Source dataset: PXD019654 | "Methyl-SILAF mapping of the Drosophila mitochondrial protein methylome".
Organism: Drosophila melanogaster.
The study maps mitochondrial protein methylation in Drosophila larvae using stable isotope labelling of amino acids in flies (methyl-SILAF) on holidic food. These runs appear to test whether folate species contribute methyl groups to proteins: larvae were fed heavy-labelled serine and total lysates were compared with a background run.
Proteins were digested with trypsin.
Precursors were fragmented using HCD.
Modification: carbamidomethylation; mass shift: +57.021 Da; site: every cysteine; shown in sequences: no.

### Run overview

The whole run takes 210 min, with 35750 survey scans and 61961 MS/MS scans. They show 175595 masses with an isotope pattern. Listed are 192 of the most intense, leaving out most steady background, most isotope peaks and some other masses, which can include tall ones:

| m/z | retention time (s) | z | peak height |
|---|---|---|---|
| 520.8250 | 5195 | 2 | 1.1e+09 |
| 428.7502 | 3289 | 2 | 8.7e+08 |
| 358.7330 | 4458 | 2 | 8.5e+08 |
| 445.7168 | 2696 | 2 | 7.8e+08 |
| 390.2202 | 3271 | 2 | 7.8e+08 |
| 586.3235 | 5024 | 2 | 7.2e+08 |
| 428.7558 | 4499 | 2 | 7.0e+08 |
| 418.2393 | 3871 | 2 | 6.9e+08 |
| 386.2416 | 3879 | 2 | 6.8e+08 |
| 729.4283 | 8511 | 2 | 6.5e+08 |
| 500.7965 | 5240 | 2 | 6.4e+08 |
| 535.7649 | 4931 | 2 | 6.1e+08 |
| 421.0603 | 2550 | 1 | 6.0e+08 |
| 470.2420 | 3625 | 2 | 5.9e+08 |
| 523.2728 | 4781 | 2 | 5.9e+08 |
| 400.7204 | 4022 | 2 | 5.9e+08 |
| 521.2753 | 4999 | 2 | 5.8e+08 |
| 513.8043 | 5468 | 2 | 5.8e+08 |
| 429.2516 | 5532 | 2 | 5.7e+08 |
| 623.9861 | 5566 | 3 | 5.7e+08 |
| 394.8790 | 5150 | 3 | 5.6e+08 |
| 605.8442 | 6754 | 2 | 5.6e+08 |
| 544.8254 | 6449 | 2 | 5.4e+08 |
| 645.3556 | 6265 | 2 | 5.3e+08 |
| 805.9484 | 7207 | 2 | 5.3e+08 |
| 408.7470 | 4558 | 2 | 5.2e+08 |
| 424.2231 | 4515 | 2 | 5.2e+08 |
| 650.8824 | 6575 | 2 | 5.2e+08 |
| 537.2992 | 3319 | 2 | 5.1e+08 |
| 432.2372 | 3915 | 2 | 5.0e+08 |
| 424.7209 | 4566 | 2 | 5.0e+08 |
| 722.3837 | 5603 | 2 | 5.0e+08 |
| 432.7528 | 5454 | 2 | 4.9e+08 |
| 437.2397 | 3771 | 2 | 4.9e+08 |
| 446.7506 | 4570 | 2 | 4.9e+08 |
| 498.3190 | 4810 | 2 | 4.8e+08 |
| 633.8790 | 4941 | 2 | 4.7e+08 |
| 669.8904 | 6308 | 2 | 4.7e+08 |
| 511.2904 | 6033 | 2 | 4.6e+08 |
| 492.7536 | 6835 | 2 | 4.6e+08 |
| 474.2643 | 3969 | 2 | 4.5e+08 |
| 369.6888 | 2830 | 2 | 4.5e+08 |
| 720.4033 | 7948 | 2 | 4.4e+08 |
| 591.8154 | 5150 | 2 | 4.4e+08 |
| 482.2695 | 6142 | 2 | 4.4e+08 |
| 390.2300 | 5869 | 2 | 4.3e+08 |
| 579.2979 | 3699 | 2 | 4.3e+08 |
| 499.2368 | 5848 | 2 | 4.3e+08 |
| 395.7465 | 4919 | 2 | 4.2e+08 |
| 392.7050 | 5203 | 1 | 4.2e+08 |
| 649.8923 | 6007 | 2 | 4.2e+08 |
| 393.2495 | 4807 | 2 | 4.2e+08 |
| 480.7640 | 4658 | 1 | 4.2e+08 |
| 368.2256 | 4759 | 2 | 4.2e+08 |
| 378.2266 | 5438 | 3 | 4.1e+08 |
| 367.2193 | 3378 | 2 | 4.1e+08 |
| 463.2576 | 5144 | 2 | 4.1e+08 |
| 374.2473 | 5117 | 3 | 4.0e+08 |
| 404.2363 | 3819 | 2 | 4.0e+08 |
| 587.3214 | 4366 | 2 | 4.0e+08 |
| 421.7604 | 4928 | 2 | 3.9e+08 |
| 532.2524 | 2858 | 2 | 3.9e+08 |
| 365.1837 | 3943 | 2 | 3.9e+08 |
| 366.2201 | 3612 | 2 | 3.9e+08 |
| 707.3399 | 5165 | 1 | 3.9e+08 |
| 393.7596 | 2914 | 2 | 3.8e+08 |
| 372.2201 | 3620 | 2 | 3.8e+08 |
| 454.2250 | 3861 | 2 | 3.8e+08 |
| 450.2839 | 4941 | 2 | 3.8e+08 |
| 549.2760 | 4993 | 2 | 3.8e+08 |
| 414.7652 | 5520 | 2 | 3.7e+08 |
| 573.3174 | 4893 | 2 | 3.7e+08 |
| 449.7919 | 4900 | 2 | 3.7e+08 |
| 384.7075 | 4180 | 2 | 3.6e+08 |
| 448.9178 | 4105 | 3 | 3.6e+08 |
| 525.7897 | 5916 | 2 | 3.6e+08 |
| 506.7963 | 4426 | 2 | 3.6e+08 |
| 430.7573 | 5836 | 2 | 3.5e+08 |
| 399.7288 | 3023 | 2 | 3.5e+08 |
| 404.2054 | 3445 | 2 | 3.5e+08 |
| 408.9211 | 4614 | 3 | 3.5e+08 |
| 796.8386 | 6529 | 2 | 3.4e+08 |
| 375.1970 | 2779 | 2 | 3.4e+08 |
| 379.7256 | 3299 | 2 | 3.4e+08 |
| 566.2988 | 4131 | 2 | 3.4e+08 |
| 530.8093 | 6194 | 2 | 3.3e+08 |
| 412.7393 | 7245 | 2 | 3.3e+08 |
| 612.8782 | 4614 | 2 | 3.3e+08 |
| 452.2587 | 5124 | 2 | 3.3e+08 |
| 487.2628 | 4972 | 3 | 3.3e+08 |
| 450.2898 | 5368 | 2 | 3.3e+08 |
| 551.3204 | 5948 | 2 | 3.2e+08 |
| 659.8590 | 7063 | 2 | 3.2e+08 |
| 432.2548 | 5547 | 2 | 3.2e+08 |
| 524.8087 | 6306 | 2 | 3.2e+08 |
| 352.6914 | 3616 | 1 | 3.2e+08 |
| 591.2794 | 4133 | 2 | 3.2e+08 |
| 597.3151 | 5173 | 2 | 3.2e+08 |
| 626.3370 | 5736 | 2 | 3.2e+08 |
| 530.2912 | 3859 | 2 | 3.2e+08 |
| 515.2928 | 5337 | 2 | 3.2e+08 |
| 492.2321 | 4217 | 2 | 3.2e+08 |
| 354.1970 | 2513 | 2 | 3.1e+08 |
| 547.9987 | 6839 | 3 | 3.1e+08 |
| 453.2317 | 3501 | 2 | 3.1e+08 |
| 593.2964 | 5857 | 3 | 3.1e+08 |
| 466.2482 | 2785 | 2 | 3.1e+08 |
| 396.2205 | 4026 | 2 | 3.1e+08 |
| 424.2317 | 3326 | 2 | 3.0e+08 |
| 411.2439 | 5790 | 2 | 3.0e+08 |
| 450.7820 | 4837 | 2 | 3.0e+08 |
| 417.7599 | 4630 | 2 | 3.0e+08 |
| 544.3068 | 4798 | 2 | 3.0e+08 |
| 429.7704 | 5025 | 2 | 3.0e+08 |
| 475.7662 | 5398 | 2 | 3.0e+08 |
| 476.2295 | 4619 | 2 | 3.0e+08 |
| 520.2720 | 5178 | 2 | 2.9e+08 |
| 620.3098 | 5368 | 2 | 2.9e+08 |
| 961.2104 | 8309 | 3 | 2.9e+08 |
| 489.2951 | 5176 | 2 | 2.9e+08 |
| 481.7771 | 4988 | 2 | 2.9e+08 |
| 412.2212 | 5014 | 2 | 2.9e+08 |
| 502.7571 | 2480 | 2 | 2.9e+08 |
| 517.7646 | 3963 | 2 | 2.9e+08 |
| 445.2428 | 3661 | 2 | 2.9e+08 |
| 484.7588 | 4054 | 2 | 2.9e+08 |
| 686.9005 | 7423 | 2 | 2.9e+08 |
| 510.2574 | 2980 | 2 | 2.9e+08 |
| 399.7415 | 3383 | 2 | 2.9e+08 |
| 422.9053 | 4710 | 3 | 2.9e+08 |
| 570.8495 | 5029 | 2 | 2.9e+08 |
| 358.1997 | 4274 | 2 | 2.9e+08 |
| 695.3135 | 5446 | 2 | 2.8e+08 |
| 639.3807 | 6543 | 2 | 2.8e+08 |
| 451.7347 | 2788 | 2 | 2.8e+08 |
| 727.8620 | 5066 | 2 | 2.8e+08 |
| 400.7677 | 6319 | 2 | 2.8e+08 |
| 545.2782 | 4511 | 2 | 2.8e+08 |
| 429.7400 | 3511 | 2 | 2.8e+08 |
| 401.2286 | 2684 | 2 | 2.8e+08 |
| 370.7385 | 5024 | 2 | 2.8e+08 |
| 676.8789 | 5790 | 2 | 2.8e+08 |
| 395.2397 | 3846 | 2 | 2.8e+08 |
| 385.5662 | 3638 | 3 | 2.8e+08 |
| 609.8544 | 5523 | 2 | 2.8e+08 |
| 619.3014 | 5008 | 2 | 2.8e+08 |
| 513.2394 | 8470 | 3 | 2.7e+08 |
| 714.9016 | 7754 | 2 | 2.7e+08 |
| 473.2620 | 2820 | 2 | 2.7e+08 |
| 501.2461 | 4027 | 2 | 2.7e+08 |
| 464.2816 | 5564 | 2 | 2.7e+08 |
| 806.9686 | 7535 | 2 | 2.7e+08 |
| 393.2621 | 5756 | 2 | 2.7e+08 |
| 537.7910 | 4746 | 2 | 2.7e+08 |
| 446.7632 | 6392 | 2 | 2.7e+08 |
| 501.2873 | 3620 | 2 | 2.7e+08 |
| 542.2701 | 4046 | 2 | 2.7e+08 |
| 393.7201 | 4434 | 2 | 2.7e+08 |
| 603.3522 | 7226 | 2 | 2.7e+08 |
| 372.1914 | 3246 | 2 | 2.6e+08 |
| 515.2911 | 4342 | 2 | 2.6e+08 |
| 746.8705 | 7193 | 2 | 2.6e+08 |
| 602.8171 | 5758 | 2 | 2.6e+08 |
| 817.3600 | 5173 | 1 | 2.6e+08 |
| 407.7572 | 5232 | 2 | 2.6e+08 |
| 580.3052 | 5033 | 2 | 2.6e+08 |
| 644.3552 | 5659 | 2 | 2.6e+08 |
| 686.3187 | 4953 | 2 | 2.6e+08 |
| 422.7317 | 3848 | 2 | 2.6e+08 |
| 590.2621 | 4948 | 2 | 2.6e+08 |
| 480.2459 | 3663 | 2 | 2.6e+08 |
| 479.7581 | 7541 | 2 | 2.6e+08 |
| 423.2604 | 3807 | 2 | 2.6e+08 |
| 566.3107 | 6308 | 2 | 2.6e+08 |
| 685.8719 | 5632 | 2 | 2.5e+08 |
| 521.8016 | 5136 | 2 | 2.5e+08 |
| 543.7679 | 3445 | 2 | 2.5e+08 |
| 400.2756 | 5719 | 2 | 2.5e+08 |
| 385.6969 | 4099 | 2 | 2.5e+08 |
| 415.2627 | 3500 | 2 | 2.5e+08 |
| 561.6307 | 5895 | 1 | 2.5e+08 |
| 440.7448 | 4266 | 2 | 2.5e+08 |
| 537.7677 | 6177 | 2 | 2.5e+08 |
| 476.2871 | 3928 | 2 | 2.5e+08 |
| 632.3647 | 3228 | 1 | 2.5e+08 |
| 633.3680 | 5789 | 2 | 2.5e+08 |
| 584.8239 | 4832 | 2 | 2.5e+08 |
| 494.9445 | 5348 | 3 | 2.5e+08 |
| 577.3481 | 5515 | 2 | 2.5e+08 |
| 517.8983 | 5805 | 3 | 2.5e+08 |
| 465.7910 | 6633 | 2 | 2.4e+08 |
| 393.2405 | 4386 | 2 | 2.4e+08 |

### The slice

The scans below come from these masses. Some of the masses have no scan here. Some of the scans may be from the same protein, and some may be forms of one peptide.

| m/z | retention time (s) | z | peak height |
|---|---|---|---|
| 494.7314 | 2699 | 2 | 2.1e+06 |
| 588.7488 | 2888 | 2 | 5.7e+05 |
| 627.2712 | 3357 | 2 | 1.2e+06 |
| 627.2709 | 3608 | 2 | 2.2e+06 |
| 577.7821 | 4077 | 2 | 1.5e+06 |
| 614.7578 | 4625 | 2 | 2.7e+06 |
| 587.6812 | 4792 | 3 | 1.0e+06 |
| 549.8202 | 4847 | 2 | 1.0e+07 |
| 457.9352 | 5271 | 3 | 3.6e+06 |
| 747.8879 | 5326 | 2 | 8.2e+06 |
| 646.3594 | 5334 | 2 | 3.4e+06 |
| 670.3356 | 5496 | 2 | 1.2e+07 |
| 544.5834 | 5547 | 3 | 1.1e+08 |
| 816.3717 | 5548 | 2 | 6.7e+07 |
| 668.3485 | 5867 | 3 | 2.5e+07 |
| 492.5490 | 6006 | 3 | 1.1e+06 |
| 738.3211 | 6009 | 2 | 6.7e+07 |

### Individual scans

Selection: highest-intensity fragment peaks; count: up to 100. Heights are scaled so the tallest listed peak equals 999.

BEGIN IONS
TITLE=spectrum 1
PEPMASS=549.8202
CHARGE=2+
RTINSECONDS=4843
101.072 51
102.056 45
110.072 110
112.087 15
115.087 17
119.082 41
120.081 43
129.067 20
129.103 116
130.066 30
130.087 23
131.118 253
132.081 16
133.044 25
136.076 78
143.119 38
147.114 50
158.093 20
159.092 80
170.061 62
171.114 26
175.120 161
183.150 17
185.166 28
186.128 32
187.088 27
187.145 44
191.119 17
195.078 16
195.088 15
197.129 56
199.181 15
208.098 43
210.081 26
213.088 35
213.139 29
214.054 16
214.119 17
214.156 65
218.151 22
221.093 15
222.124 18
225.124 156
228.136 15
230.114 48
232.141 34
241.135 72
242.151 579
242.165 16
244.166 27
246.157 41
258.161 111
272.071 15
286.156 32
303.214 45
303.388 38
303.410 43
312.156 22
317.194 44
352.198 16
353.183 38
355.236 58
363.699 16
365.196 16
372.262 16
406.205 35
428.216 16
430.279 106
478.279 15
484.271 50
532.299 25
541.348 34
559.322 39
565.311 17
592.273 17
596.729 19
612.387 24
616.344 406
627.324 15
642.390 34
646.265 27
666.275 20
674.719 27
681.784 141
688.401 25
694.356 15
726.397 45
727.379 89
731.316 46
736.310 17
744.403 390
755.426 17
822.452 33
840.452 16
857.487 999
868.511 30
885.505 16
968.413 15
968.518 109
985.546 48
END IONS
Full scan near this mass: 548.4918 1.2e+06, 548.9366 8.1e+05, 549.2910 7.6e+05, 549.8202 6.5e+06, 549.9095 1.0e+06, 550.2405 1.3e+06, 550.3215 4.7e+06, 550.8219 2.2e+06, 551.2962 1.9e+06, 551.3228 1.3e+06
Assignments: y1 +R (175.120) | y2 +A (246.157) | y3 +A (317.194) | y4 +L (430.279) | y5 +E (559.322) | y6 +G (616.344) | y7 +Q (744.403) | y8 +L (857.487) | y9 +Q (985.546) | b2 +IQ (242.151) | b3 +L (355.236) | y1-NH3 (158.093) | y7-H2O (726.397) | y7-NH3 (727.379) | y7-H2O(2+) (363.699) | y9-NH3 (968.518) | y9-H2O(2+) (484.271) | b2-NH3 (225.124) | a2 (214.156) | internal LQGE (428.216) | Imm-Q (101.072) | Imm-E (102.056) | Imm-R-NH3 (112.087)
Putative peptide: IQLQGELAAR [99%]

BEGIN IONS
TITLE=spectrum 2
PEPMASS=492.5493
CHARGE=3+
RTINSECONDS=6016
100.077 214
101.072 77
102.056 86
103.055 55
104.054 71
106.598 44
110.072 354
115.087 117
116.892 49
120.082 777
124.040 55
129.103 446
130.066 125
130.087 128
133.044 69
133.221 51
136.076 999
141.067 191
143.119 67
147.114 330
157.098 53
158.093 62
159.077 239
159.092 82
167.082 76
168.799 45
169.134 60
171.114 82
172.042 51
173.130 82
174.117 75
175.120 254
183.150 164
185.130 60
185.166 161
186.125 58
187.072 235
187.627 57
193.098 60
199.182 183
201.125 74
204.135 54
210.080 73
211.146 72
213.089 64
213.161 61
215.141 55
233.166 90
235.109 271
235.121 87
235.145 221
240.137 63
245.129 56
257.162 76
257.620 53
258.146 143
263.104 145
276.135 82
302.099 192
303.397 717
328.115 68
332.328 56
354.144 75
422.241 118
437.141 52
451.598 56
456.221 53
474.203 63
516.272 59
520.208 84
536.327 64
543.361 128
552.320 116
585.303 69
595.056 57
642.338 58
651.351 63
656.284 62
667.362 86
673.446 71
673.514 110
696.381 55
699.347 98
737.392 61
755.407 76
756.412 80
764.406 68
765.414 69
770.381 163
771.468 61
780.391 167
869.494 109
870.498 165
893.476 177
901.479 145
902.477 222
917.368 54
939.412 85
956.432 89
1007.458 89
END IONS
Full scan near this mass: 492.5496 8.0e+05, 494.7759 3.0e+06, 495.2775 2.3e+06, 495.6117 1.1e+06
Assignments: y1 +K (147.114) | y3 +FQ (422.241) | y4 +Y (585.303) | y5 +N (699.347) | y7 +PC (956.432) | b2 +GE (187.072) | b3 +D (302.099) | b5 +FA (520.208) | y1-H2O (129.103) | y1-NH3 (130.087) | y2-H2O (257.162) | y2-NH3 (258.146) | y7-NH3 (939.412) | a2 (159.077) | Imm-Q (101.072) | Imm-E (102.056) | Imm-F (120.082) | Imm-C(cam) (133.044) | Imm-Y (136.076)
Putative peptide: GEDFAPCNYFQK [99%]

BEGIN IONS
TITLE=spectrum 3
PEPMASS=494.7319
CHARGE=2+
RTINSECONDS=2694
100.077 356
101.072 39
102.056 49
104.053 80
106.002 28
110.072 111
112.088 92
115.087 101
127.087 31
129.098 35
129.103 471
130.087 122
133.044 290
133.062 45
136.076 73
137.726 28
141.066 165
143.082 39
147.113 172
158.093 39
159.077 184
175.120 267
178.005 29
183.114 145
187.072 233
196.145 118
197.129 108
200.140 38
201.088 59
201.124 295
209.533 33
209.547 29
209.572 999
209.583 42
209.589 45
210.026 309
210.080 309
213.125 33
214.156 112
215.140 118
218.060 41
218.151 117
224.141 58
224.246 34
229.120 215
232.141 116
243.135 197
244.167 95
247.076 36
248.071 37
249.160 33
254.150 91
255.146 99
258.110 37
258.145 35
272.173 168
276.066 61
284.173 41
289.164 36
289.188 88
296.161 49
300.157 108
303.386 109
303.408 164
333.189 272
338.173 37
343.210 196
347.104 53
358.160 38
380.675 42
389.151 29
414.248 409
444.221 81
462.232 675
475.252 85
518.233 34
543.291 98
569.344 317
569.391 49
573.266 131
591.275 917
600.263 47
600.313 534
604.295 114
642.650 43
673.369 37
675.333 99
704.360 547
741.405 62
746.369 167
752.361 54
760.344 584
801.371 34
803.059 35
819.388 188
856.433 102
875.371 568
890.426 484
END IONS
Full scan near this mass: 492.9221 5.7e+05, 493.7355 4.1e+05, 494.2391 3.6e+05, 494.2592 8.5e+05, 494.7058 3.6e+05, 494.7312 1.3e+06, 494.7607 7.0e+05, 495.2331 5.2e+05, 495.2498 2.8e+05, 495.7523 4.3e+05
Assignments: y1 +R (175.120) | y2 +P (272.173) | y3 +A (343.210) | y4 +A (414.248) | y5 +E (543.291) | y6 +G (600.313) | y7 +C (760.344) | y7(2+) (380.675) | y8 +D (875.371) | b2 +ID (229.120) | b3 +C (389.151) | y1-NH3 (158.093) | y2-NH3 (255.146) | a2 (201.124) | internal GEA (258.110) | internal CGE (347.104) | Imm-E (102.056) | Imm-R-NH3 (112.088) | Imm-C(cam) (133.044)
Putative peptide: IDCGEAAPR [99%]

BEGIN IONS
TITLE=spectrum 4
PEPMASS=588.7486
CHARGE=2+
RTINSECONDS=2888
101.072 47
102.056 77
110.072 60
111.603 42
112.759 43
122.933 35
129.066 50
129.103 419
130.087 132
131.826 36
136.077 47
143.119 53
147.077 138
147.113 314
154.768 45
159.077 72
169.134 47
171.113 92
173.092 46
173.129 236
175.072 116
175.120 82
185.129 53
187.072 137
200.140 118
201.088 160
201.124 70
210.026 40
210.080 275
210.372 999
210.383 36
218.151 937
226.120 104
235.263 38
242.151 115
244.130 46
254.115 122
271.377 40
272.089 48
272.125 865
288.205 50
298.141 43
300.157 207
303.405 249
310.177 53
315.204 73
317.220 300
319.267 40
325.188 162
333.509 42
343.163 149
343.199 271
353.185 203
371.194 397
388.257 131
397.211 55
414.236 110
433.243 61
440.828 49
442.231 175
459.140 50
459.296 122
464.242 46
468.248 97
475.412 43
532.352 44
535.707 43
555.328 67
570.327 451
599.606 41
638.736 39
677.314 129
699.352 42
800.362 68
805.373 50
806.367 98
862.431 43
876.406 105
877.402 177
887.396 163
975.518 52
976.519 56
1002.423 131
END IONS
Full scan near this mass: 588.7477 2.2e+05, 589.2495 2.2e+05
Assignments: y1 +K (147.113) | y2 +Y (310.177) | y4 +SA (468.248) | y7 +SNM (800.362) | y8 +S (887.396) | y9 +D (1002.423) | b2 +SS (175.072) | y1-H2O (129.103) | y1-NH3 (130.087) | b3-H2O (272.089) | a2 (147.077) | Imm-Y (136.077)
Putative peptide: SSDSSNMSAYK [90%]

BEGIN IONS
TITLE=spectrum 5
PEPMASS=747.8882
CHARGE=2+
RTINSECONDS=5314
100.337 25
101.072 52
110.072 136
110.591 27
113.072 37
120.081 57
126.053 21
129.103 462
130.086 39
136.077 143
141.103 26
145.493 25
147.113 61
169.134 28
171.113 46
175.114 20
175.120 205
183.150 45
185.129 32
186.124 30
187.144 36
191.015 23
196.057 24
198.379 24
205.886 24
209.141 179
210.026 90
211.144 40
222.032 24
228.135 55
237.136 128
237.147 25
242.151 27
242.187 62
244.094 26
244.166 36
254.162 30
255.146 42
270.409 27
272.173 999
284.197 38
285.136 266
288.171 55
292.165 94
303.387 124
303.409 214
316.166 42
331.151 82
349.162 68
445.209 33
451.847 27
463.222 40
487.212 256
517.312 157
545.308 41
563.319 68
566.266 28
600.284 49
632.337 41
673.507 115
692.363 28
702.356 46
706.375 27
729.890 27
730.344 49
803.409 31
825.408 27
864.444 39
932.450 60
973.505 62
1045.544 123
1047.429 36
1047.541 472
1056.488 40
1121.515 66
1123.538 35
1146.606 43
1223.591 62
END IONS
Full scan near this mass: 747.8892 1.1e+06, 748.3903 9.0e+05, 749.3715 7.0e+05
Assignments: y1 +R (175.120) | y2 +P (272.173) | y6 (702.356) | y7 +T (803.409) | y8 +E (932.450) | y9 +L (1045.544) | b5 (563.319) | b6 +E (692.363) | b8 +TA (864.444) | b11 +PFD (1223.591) | y2-H2O (254.162) | y2-NH3 (255.146) | b5-H2O (545.308) | internal APF (316.166) | Imm-F (120.081) | Imm-Y (136.077)
Putative peptide: SAYKLETAPFDPR [99%]

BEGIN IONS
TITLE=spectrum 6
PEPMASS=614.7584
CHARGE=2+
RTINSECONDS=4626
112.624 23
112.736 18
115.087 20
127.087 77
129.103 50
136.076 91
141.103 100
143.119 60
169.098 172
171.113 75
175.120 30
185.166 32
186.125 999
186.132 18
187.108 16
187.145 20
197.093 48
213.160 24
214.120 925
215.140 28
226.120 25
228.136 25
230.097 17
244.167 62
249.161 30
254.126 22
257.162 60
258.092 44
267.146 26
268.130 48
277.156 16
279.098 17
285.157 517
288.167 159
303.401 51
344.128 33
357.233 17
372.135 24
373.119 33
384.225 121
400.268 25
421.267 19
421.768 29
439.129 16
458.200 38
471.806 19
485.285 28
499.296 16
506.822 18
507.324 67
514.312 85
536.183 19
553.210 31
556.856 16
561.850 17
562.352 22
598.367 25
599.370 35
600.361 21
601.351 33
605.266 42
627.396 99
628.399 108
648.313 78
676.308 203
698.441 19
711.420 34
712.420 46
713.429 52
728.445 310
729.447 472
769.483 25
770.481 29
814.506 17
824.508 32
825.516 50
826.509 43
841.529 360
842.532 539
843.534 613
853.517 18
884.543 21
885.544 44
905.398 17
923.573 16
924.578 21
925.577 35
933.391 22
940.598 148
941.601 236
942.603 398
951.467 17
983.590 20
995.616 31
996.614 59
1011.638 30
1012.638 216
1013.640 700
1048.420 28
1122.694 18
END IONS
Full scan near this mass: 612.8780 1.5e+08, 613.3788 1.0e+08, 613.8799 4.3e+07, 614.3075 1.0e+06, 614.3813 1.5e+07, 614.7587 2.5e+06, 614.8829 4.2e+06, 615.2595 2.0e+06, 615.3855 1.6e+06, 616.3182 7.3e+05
Assignments: y4 (553.210) | b4 (458.200) | b5 +F (605.266) | b6 +A (676.308) | b8 +PC (933.391) | y2-NH3 (279.098) | y3-NH3 (439.129) | y4-NH3 (536.183) | a2 (186.132) | a6 (648.313) | a8 (905.398) | Imm-Y (136.076)
Putative peptide: RGEDFAPCNY [45%]

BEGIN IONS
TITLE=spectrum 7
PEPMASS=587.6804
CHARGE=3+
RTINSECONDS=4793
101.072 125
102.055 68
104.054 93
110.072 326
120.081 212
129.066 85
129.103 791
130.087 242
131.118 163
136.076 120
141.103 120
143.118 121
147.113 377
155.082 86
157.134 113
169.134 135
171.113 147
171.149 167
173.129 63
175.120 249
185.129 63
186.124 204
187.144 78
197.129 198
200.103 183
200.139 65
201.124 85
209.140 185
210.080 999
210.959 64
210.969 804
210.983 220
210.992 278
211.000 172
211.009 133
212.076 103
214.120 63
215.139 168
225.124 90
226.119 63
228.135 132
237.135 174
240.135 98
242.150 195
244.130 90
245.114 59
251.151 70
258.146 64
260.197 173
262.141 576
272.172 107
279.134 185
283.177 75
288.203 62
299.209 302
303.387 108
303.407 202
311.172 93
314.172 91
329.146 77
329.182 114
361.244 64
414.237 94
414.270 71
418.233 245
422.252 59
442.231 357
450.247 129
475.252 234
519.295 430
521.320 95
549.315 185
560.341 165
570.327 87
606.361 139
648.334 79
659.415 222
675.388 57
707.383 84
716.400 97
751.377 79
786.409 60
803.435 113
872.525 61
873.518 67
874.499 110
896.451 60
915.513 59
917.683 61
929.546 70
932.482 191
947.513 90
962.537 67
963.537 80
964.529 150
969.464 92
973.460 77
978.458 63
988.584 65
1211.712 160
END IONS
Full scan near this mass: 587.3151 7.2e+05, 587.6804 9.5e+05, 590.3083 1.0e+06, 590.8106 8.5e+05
Assignments: y1 +K (147.113) | y2 +L (260.197) | y3 +T (361.244) | y5 +AQ (560.341) | y6 +V (659.415) | y8 +NV (872.525) | y9 +G (929.546) | y12 +PGK (1211.712) | y12(2+) (606.361) | b2 +GA (129.066) | b3 +A (200.103) | b5 +LH (450.247) | b6 +V (549.315) | y1-H2O (129.103) | y1-NH3 (130.087) | a2 (101.072) | a5 (422.252) | a6 (521.320) | Imm-H (110.072)
Putative peptide: GAALHVPGKGNVVAQTLK selected as M+1 [99%]

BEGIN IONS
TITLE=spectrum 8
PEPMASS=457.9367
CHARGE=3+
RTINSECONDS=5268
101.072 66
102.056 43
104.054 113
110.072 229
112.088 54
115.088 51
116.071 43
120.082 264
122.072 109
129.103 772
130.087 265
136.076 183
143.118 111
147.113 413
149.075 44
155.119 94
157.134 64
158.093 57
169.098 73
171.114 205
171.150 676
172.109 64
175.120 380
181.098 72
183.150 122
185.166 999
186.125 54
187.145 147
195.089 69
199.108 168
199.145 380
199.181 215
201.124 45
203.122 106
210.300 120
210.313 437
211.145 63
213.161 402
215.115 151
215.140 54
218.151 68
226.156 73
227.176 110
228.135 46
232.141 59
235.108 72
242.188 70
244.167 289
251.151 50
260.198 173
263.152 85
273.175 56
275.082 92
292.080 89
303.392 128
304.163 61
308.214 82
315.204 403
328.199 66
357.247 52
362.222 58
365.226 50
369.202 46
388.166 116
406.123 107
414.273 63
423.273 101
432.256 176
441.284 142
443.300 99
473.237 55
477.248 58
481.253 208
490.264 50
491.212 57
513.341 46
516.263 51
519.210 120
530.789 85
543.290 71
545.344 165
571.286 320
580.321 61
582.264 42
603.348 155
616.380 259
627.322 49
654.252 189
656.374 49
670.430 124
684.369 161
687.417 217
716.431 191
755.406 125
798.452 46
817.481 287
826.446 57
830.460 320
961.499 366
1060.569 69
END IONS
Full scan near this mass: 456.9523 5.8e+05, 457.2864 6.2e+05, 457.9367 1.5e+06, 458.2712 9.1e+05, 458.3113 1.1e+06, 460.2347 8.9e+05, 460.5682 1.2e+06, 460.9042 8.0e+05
Assignments: y1 +K (147.113) | y2 +A (218.151) | y3 +P (315.204) | y4 +K (443.300) | y6 +NL (670.430) | y7 +C (830.460) | y8 +M (961.499) | y8(2+) (481.253) | y9 +V (1060.569) | y9(2+) (530.789) | y10(2+) +V (580.321) | b2 +LV (213.161) | y1-H2O (129.103) | y1-NH3 (130.087) | y2-NH3 (201.124) | a2 (185.166) | internal CNL (388.166) | internal MCN (406.123) | internal CNLK (516.263) | internal MCNL (519.210) | Imm-M (104.054)
Putative peptide: LVVVMCNLKPAK [99%]

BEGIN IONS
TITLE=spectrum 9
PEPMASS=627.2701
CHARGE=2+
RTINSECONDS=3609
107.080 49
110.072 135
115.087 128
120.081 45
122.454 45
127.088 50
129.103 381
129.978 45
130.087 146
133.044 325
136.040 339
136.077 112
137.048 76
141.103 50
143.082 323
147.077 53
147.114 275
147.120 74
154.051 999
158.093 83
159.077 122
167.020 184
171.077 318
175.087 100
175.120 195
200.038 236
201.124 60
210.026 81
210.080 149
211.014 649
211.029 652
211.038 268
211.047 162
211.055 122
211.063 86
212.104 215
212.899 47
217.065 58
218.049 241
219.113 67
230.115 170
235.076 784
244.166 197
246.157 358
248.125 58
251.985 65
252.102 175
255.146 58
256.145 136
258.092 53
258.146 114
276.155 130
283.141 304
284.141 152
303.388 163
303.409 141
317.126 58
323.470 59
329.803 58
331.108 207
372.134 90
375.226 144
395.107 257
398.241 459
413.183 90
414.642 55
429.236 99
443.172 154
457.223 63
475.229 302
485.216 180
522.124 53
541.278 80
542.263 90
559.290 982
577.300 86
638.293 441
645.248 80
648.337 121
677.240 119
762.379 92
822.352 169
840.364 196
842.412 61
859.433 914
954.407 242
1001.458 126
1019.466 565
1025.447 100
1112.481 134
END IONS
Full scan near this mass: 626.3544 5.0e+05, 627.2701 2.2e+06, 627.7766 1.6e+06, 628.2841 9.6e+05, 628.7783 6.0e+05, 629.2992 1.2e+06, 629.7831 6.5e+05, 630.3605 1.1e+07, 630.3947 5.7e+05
Assignments: y1 +K (147.114) | y2 +E (276.155) | y3 +V (375.226) | y4 +W[Oxidation] (577.300) | y5 +A (648.337) | y6 +N (762.379) | y7 +P (859.433) | y8 +C (1019.466) | b2 +SM[Oxidation] (235.076) | b3 +C (395.107) | b6 +PNA (677.240) | y1-H2O (129.103) | y1-NH3 (130.087) | y2-H2O (258.146) | y4-H2O (559.290) | y7-NH3 (842.412) | y8-H2O (1001.458) | b2-CH4SO (171.077) | b2-H2O (217.065) | b3-CH4SO (331.108) | internal PNA (283.141) | internal CPN (372.134) | internal CPNA (443.172) | internal PNAW[Oxidation] (485.216) | Imm-C(cam) (133.044)
Putative peptide: SM[Oxidation]CPNAW[Oxidation]VEK [90%]

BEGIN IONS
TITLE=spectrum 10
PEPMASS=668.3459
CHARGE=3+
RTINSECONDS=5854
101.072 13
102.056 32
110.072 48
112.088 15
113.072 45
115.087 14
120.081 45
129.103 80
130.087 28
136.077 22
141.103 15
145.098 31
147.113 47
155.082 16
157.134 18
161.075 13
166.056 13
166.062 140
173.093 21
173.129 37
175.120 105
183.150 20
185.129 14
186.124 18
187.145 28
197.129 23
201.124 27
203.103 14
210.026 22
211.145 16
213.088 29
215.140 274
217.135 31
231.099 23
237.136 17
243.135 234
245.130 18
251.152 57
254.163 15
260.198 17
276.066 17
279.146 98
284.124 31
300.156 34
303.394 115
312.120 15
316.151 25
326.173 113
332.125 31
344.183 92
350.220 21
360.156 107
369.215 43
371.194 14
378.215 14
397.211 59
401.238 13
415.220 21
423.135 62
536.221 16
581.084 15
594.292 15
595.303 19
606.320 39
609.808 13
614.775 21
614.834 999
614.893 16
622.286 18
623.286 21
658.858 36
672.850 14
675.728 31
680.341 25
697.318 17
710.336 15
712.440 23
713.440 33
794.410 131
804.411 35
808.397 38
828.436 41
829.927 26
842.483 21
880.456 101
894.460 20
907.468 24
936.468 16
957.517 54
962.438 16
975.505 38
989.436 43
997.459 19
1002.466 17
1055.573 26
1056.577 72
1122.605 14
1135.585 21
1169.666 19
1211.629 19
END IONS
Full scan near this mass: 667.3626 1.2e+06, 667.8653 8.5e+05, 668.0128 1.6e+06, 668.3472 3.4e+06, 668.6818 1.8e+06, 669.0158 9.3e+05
Assignments: y1 +R (175.120) | y7 (828.436) | y8 +F (975.505) | y10(2+) +PR (614.834) | y13(2+) +PFD (794.410) | y14(2+) +A (829.927) | y15(2+) +T (880.456) | b2 +LE (243.135) | b3 +T (344.183) | b4 +A (415.220) | y10-NH3 (1211.629) | y10-NH3(2+) (606.320) | y16-NH3(2+) (936.468) | b3-H2O (326.173) | b4-H2O (397.211) | a2 (215.140) | internal TA-CO (145.098) | internal TA-H2O (155.082) | internal TA (173.093) | internal VT-CO (173.129) | internal VT (201.124) | internal ET-CO (203.103) | internal DP (213.088) | internal PF-CO (217.135) | internal ET (231.099) | internal PF (245.130) | internal PR (254.163) | internal PFD (360.156) | Imm-Q (101.072) | Imm-E (102.056) | Imm-R-NH3 (112.088) | Imm-F (120.081)
Putative peptide: LETAPFDPRFPNQNVTR selected as M+1 [90%]

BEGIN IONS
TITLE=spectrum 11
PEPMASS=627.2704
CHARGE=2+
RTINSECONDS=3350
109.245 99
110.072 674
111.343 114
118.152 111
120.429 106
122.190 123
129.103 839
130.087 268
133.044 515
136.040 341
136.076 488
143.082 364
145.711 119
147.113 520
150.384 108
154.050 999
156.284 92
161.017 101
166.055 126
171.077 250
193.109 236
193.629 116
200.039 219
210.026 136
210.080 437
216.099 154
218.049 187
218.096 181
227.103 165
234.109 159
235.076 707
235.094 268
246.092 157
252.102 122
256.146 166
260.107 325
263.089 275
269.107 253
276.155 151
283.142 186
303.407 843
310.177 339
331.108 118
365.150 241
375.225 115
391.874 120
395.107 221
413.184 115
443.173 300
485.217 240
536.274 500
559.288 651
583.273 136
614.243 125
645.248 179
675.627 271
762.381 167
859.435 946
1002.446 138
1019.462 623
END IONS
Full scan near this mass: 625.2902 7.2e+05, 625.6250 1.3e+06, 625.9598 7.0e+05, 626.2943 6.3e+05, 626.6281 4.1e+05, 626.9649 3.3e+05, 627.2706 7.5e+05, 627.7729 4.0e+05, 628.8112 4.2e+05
Same precursor as scan 9, but 4 min earlier. Recurring here: that scan's b2, b3, y1, y2, y3, y6, y7 and y8.
Assignments: y1 +K (147.113) | y2 +E (276.155) | y3 +V (375.225) | y6 +NAW[Oxidation] (762.381) | y7 +P (859.435) | y8 +C (1019.462) | b2 +SM[Oxidation] (235.076) | b3 +C (395.107) | y1-H2O (129.103) | y1-NH3 (130.087) | y4-H2O (559.288) | y8-NH3 (1002.446) | b2-CH4SO (171.077) | b3-CH4SO (331.108) | internal PNA (283.142) | internal CPNA (443.173) | internal PNAW[Oxidation] (485.217) | Imm-C(cam) (133.044)
Putative peptide: SM[Oxidation]CPNAW[Oxidation]VEK [70%]

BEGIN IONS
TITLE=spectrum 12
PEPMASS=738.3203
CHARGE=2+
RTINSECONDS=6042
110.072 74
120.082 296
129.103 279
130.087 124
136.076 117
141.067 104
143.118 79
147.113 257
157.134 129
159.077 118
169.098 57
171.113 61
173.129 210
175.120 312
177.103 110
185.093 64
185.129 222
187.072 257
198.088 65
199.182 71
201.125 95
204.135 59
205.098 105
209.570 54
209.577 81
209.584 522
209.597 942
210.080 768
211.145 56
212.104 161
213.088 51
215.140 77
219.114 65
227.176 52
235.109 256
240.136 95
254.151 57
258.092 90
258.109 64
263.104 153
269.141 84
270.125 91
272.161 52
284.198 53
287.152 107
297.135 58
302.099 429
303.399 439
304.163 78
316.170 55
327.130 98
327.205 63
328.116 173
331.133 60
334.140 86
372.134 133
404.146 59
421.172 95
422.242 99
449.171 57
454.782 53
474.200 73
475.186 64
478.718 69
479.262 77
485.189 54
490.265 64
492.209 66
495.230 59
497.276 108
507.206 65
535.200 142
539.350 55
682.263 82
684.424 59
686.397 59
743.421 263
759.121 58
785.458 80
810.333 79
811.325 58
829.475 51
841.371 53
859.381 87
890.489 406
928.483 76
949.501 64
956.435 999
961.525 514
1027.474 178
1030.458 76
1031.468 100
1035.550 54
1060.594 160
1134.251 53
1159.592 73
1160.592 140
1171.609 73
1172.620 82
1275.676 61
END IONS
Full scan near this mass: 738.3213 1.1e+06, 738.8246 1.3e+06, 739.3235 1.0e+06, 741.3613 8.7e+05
The same neutral mass as scan 2, at another charge and at about the same time. Recurring here: scan 2's b2, b3, y1, y3 and y7.
Assignments: y1 +K (147.113) | y3 +FQ (422.242) | y6 +CNY (859.381) | y7 +P (956.435) | y7(2+) (478.718) | y8 +A (1027.474) | b2 +GE (187.072) | b3 +D (302.099) | b4 +F (449.171) | y1-H2O (129.103) | y1-NH3 (130.087) | a2 (159.077) | a4 (421.172) | internal FAP (316.170) | internal DFA (334.140) | internal PCN (372.134) | internal PCNY (535.200) | internal PCNYFQ (810.333) | Imm-F (120.082) | Imm-Y (136.076)
Putative peptide: GEDFAPCNYFQK [99%]

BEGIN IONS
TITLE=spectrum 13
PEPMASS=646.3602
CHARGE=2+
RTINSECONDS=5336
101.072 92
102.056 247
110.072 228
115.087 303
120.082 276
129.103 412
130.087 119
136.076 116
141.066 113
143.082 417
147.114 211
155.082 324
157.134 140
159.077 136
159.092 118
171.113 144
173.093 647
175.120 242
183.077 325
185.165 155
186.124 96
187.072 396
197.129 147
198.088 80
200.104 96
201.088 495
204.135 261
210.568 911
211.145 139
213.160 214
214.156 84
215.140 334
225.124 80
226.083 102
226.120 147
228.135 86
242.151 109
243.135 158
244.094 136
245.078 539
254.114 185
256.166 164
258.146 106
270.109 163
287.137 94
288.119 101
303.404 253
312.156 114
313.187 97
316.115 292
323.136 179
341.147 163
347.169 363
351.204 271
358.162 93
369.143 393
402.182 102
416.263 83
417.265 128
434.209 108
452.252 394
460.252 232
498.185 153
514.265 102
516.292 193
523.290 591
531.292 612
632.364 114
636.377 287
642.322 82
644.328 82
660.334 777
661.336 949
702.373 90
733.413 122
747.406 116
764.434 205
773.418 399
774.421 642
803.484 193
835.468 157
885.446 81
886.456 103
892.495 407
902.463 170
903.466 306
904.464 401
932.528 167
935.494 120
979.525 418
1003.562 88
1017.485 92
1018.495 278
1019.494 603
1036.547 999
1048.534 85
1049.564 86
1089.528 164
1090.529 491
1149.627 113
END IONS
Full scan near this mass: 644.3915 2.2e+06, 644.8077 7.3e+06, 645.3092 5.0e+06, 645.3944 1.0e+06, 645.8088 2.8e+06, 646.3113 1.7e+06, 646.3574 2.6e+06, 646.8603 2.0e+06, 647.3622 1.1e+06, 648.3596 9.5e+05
Assignments: y1 +K (147.114) | y2 +G (204.135) | y3 +F (351.204) | y4 +T (452.252) | y5 +A (523.290) | y6 +I (636.377) | y7 +Q (764.434) | y8 +A (835.468) | y9 +G (892.495) | y10 +S (979.525) | y11 +G (1036.547) | y12 +L (1149.627) | b2 +AA (143.082) | b3 +L (256.166) | b4 +G (313.187) | y1-H2O (129.103) | y1-NH3 (130.087) | y2-H2O (186.124) | y7-NH3 (747.406) | a2 (115.087) | internal ALG (242.151) | internal LGS (258.146) | Imm-Q (101.072) | Imm-F (120.082)
Putative peptide: AALGSGAQIATFGK [99%]
Probable co-eluting peptide: EAADELEALRGD [z=2] - b2 (201.088) | y3 (347.169) | y4 (460.252) | y5 (531.292) | y6 (660.334) | y7 (773.418) | y8 (902.463) | y9 (1017.485)

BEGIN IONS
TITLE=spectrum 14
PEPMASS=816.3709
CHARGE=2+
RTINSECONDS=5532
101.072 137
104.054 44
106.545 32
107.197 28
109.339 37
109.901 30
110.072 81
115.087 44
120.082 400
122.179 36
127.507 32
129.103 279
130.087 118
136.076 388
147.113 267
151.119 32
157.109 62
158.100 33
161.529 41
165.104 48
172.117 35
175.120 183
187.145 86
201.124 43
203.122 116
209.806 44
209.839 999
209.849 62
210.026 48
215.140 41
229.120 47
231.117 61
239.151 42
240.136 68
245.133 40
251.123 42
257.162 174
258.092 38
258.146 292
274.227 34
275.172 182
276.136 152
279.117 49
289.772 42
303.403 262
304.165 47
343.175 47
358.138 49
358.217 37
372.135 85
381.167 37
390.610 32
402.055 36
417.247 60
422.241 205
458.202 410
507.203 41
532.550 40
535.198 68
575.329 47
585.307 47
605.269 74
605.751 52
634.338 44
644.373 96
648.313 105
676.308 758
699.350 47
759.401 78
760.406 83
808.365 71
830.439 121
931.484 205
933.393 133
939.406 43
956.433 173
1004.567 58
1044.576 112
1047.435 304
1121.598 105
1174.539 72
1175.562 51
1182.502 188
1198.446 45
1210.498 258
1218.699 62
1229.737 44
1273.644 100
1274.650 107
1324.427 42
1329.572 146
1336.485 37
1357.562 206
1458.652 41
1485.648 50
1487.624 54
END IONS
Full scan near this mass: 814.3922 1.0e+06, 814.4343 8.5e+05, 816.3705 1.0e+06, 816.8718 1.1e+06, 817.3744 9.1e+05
Against scan 2, the neutral mass is about 156.10 Da heavier. The peaks in common include scan 2's y1, y3, y4, y5 and y7. Shifted by that mass: that scan's b2 to 343.175 (b3 here), b3 to 458.202 (b4 here), b5 to 676.308 (b6 here).
Assignments: y1 +K (147.113) | y2 +Q (275.172) | y3 +F (422.241) | y4 +Y (585.307) | y5 +N (699.350) | y7 +PC (956.433) | y9 +FA (1174.539) | b3 +RGE (343.175) | b4 +D (458.202) | b5 +F (605.269) | b6 +A (676.308) | b8 +PC (933.393) | b9 +N (1047.435) | b10 +Y (1210.498) | b10(2+) (605.751) | b11 +F (1357.562) | y1-H2O (129.103) | y1-NH3 (130.087) | y2-H2O (257.162) | y2-NH3 (258.146) | y7-NH3 (939.406) | a6 (648.313) | a10 (1182.502) | a11 (1329.572) | internal PC (258.092) | internal FQ (276.136) | internal PCN (372.135) | internal PCNY (535.198) | Imm-Q (101.072) | Imm-F (120.082) | Imm-Y (136.076)
Putative peptide: RGEDFAPCNYFQK [99%]

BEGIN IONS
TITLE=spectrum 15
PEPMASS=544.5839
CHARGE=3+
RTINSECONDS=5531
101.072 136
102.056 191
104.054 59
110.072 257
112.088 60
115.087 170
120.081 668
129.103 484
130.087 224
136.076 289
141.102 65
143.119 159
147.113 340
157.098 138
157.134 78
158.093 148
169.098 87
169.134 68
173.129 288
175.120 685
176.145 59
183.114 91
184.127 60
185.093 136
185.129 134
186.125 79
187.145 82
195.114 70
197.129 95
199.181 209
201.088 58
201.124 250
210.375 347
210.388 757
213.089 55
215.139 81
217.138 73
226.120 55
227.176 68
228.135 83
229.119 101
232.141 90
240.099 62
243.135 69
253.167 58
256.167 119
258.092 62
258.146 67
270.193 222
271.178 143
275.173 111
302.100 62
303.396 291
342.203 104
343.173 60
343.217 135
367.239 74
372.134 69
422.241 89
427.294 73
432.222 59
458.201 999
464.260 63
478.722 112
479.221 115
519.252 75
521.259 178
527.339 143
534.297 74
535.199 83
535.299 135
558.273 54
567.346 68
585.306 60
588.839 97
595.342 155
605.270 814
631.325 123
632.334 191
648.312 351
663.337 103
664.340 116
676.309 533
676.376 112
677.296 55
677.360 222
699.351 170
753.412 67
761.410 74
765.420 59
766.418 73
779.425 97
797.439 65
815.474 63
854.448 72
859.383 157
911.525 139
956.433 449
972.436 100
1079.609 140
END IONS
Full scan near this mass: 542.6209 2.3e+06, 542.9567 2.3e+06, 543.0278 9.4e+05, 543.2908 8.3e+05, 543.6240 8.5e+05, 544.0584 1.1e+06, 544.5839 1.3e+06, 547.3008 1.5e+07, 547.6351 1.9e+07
The same neutral mass as scan 14, at another charge and at about the same time. Shared peaks include that scan's b5, b6, y1, y2, y3, y4, y5 and y7.
Assignments: y1 +K (147.113) | y2 +Q (275.173) | y3 +F (422.241) | y4 +Y (585.306) | y5 +N (699.351) | y6 +C (859.383) | y7 +P (956.433) | y7(2+) (478.722) | b3 +RGE (343.173) | b4 +D (458.201) | b5 +F (605.270) | b6 +A (676.309) | y1-H2O (129.103) | y1-NH3 (130.087) | y2-NH3 (258.146) | a6 (648.312) | internal GED (302.100) | internal PCN (372.134) | internal PCNY (535.199) | Imm-Q (101.072) | Imm-E (102.056) | Imm-R-NH3 (112.088) | Imm-F (120.081) | Imm-Y (136.076) | y7(2+)+i (479.221)
Putative peptide: RGEDFAPCNYFQK [99%]

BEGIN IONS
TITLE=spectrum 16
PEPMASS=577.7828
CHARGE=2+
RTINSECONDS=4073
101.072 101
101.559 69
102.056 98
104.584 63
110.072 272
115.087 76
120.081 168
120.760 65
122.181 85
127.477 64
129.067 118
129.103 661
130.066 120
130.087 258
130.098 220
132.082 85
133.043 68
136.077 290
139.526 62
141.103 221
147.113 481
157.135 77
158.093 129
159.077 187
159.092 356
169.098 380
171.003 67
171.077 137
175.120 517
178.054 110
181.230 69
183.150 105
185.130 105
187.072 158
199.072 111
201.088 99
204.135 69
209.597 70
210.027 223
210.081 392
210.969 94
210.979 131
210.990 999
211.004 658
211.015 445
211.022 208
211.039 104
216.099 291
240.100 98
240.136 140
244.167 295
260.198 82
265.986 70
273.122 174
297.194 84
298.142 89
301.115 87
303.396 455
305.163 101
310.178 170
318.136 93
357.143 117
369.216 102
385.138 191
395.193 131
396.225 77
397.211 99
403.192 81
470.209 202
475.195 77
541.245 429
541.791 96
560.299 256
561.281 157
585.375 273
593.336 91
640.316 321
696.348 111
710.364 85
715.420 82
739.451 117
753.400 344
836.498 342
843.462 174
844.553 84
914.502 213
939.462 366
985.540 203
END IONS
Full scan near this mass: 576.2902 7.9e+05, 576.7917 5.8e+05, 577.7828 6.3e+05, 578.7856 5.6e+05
Assignments: y1 +K (147.113) | y2 +Y (310.178) | y3 +C (470.209) | y4 +A (541.245) | y5 +V (640.316) | y6 +L (753.400) | y8 +GE (939.462) | b2 +TN (216.099) | b3 +G (273.122) | y1-H2O (129.103) | y1-NH3 (130.087) | b2-NH3 (199.072) | b4-NH3 (385.138) | internal NGE (301.115) | Imm-E (102.056) | Imm-C(cam) (133.043) | Imm-Y (136.077)
Putative peptide: TNGELVACYK [99%]

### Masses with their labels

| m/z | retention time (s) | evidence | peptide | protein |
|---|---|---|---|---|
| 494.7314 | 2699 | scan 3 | IDCGEAAPR | AIMP1 |
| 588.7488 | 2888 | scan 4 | SSDSSNMSAYK | Cytochrome c oxidase subunit 6B1 (C1C592) |
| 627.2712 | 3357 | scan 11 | SM[Oxidation]CPNAW[Oxidation]VEK (uncertain) | Cytochrome c oxidase subunit 6B1 (C1C592), if the peptide is right |
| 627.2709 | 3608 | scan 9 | SM[Oxidation]CPNAW[Oxidation]VEK | Cytochrome c oxidase subunit 6B1 (C1C592) |
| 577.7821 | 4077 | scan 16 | TNGELVACYK | AIMP1 |
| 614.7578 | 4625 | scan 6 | RGEDFAPCNY (only a guess) | Cytochrome c oxidase subunit 6B1 (C1C592), if the peptide is right |
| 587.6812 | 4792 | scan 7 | GAALHVPGKGNVVAQTLK selected as M+1 | AIMP1 |
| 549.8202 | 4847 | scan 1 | IQLQGELAAR | RE38146p (Q7JZE8) |
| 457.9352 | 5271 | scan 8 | LVVVMCNLKPAK | AIMP1 |
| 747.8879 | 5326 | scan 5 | SAYKLETAPFDPR | Cytochrome c oxidase subunit 6B1 (C1C592) |
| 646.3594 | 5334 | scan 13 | AALGSGAQIATFGK | RE38146p (Q7JZE8) |
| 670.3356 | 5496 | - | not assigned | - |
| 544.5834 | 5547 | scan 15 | RGEDFAPCNYFQK | Cytochrome c oxidase subunit 6B1 (C1C592) |
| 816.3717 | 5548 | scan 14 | RGEDFAPCNYFQK | Cytochrome c oxidase subunit 6B1 (C1C592) |
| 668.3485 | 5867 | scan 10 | LETAPFDPRFPNQNVTR selected as M+1 | Cytochrome c oxidase subunit 6B1 (C1C592) |
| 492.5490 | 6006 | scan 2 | GEDFAPCNYFQK | Cytochrome c oxidase subunit 6B1 (C1C592) |
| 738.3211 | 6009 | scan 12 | GEDFAPCNYFQK | Cytochrome c oxidase subunit 6B1 (C1C592) |

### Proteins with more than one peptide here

- Scans 1 and 13: 2 peptides of RE38146p (Dmel\CG8323, Q7JZE8). These scans cover residues 30-39 and 179-192 of its 303 residues.
- Scans 2, 4, 5, 9, 10, 12, 14 and 15: 6 peptides of Cytochrome c oxidase subunit 6B1 (CG14235-RA, C1C592). These scans cover residues 41-68, 84-96 and 100-109 of its 123 residues. Scans 6 and 11 may belong here too.
- Scans 3, 7, 8 and 16: 4 peptides of AaRS-interacting multifunctional protein 1 (AIMP1, A1Z7K8). These scans cover residues 190-198, 217-228 and 291-318 of its 323 residues.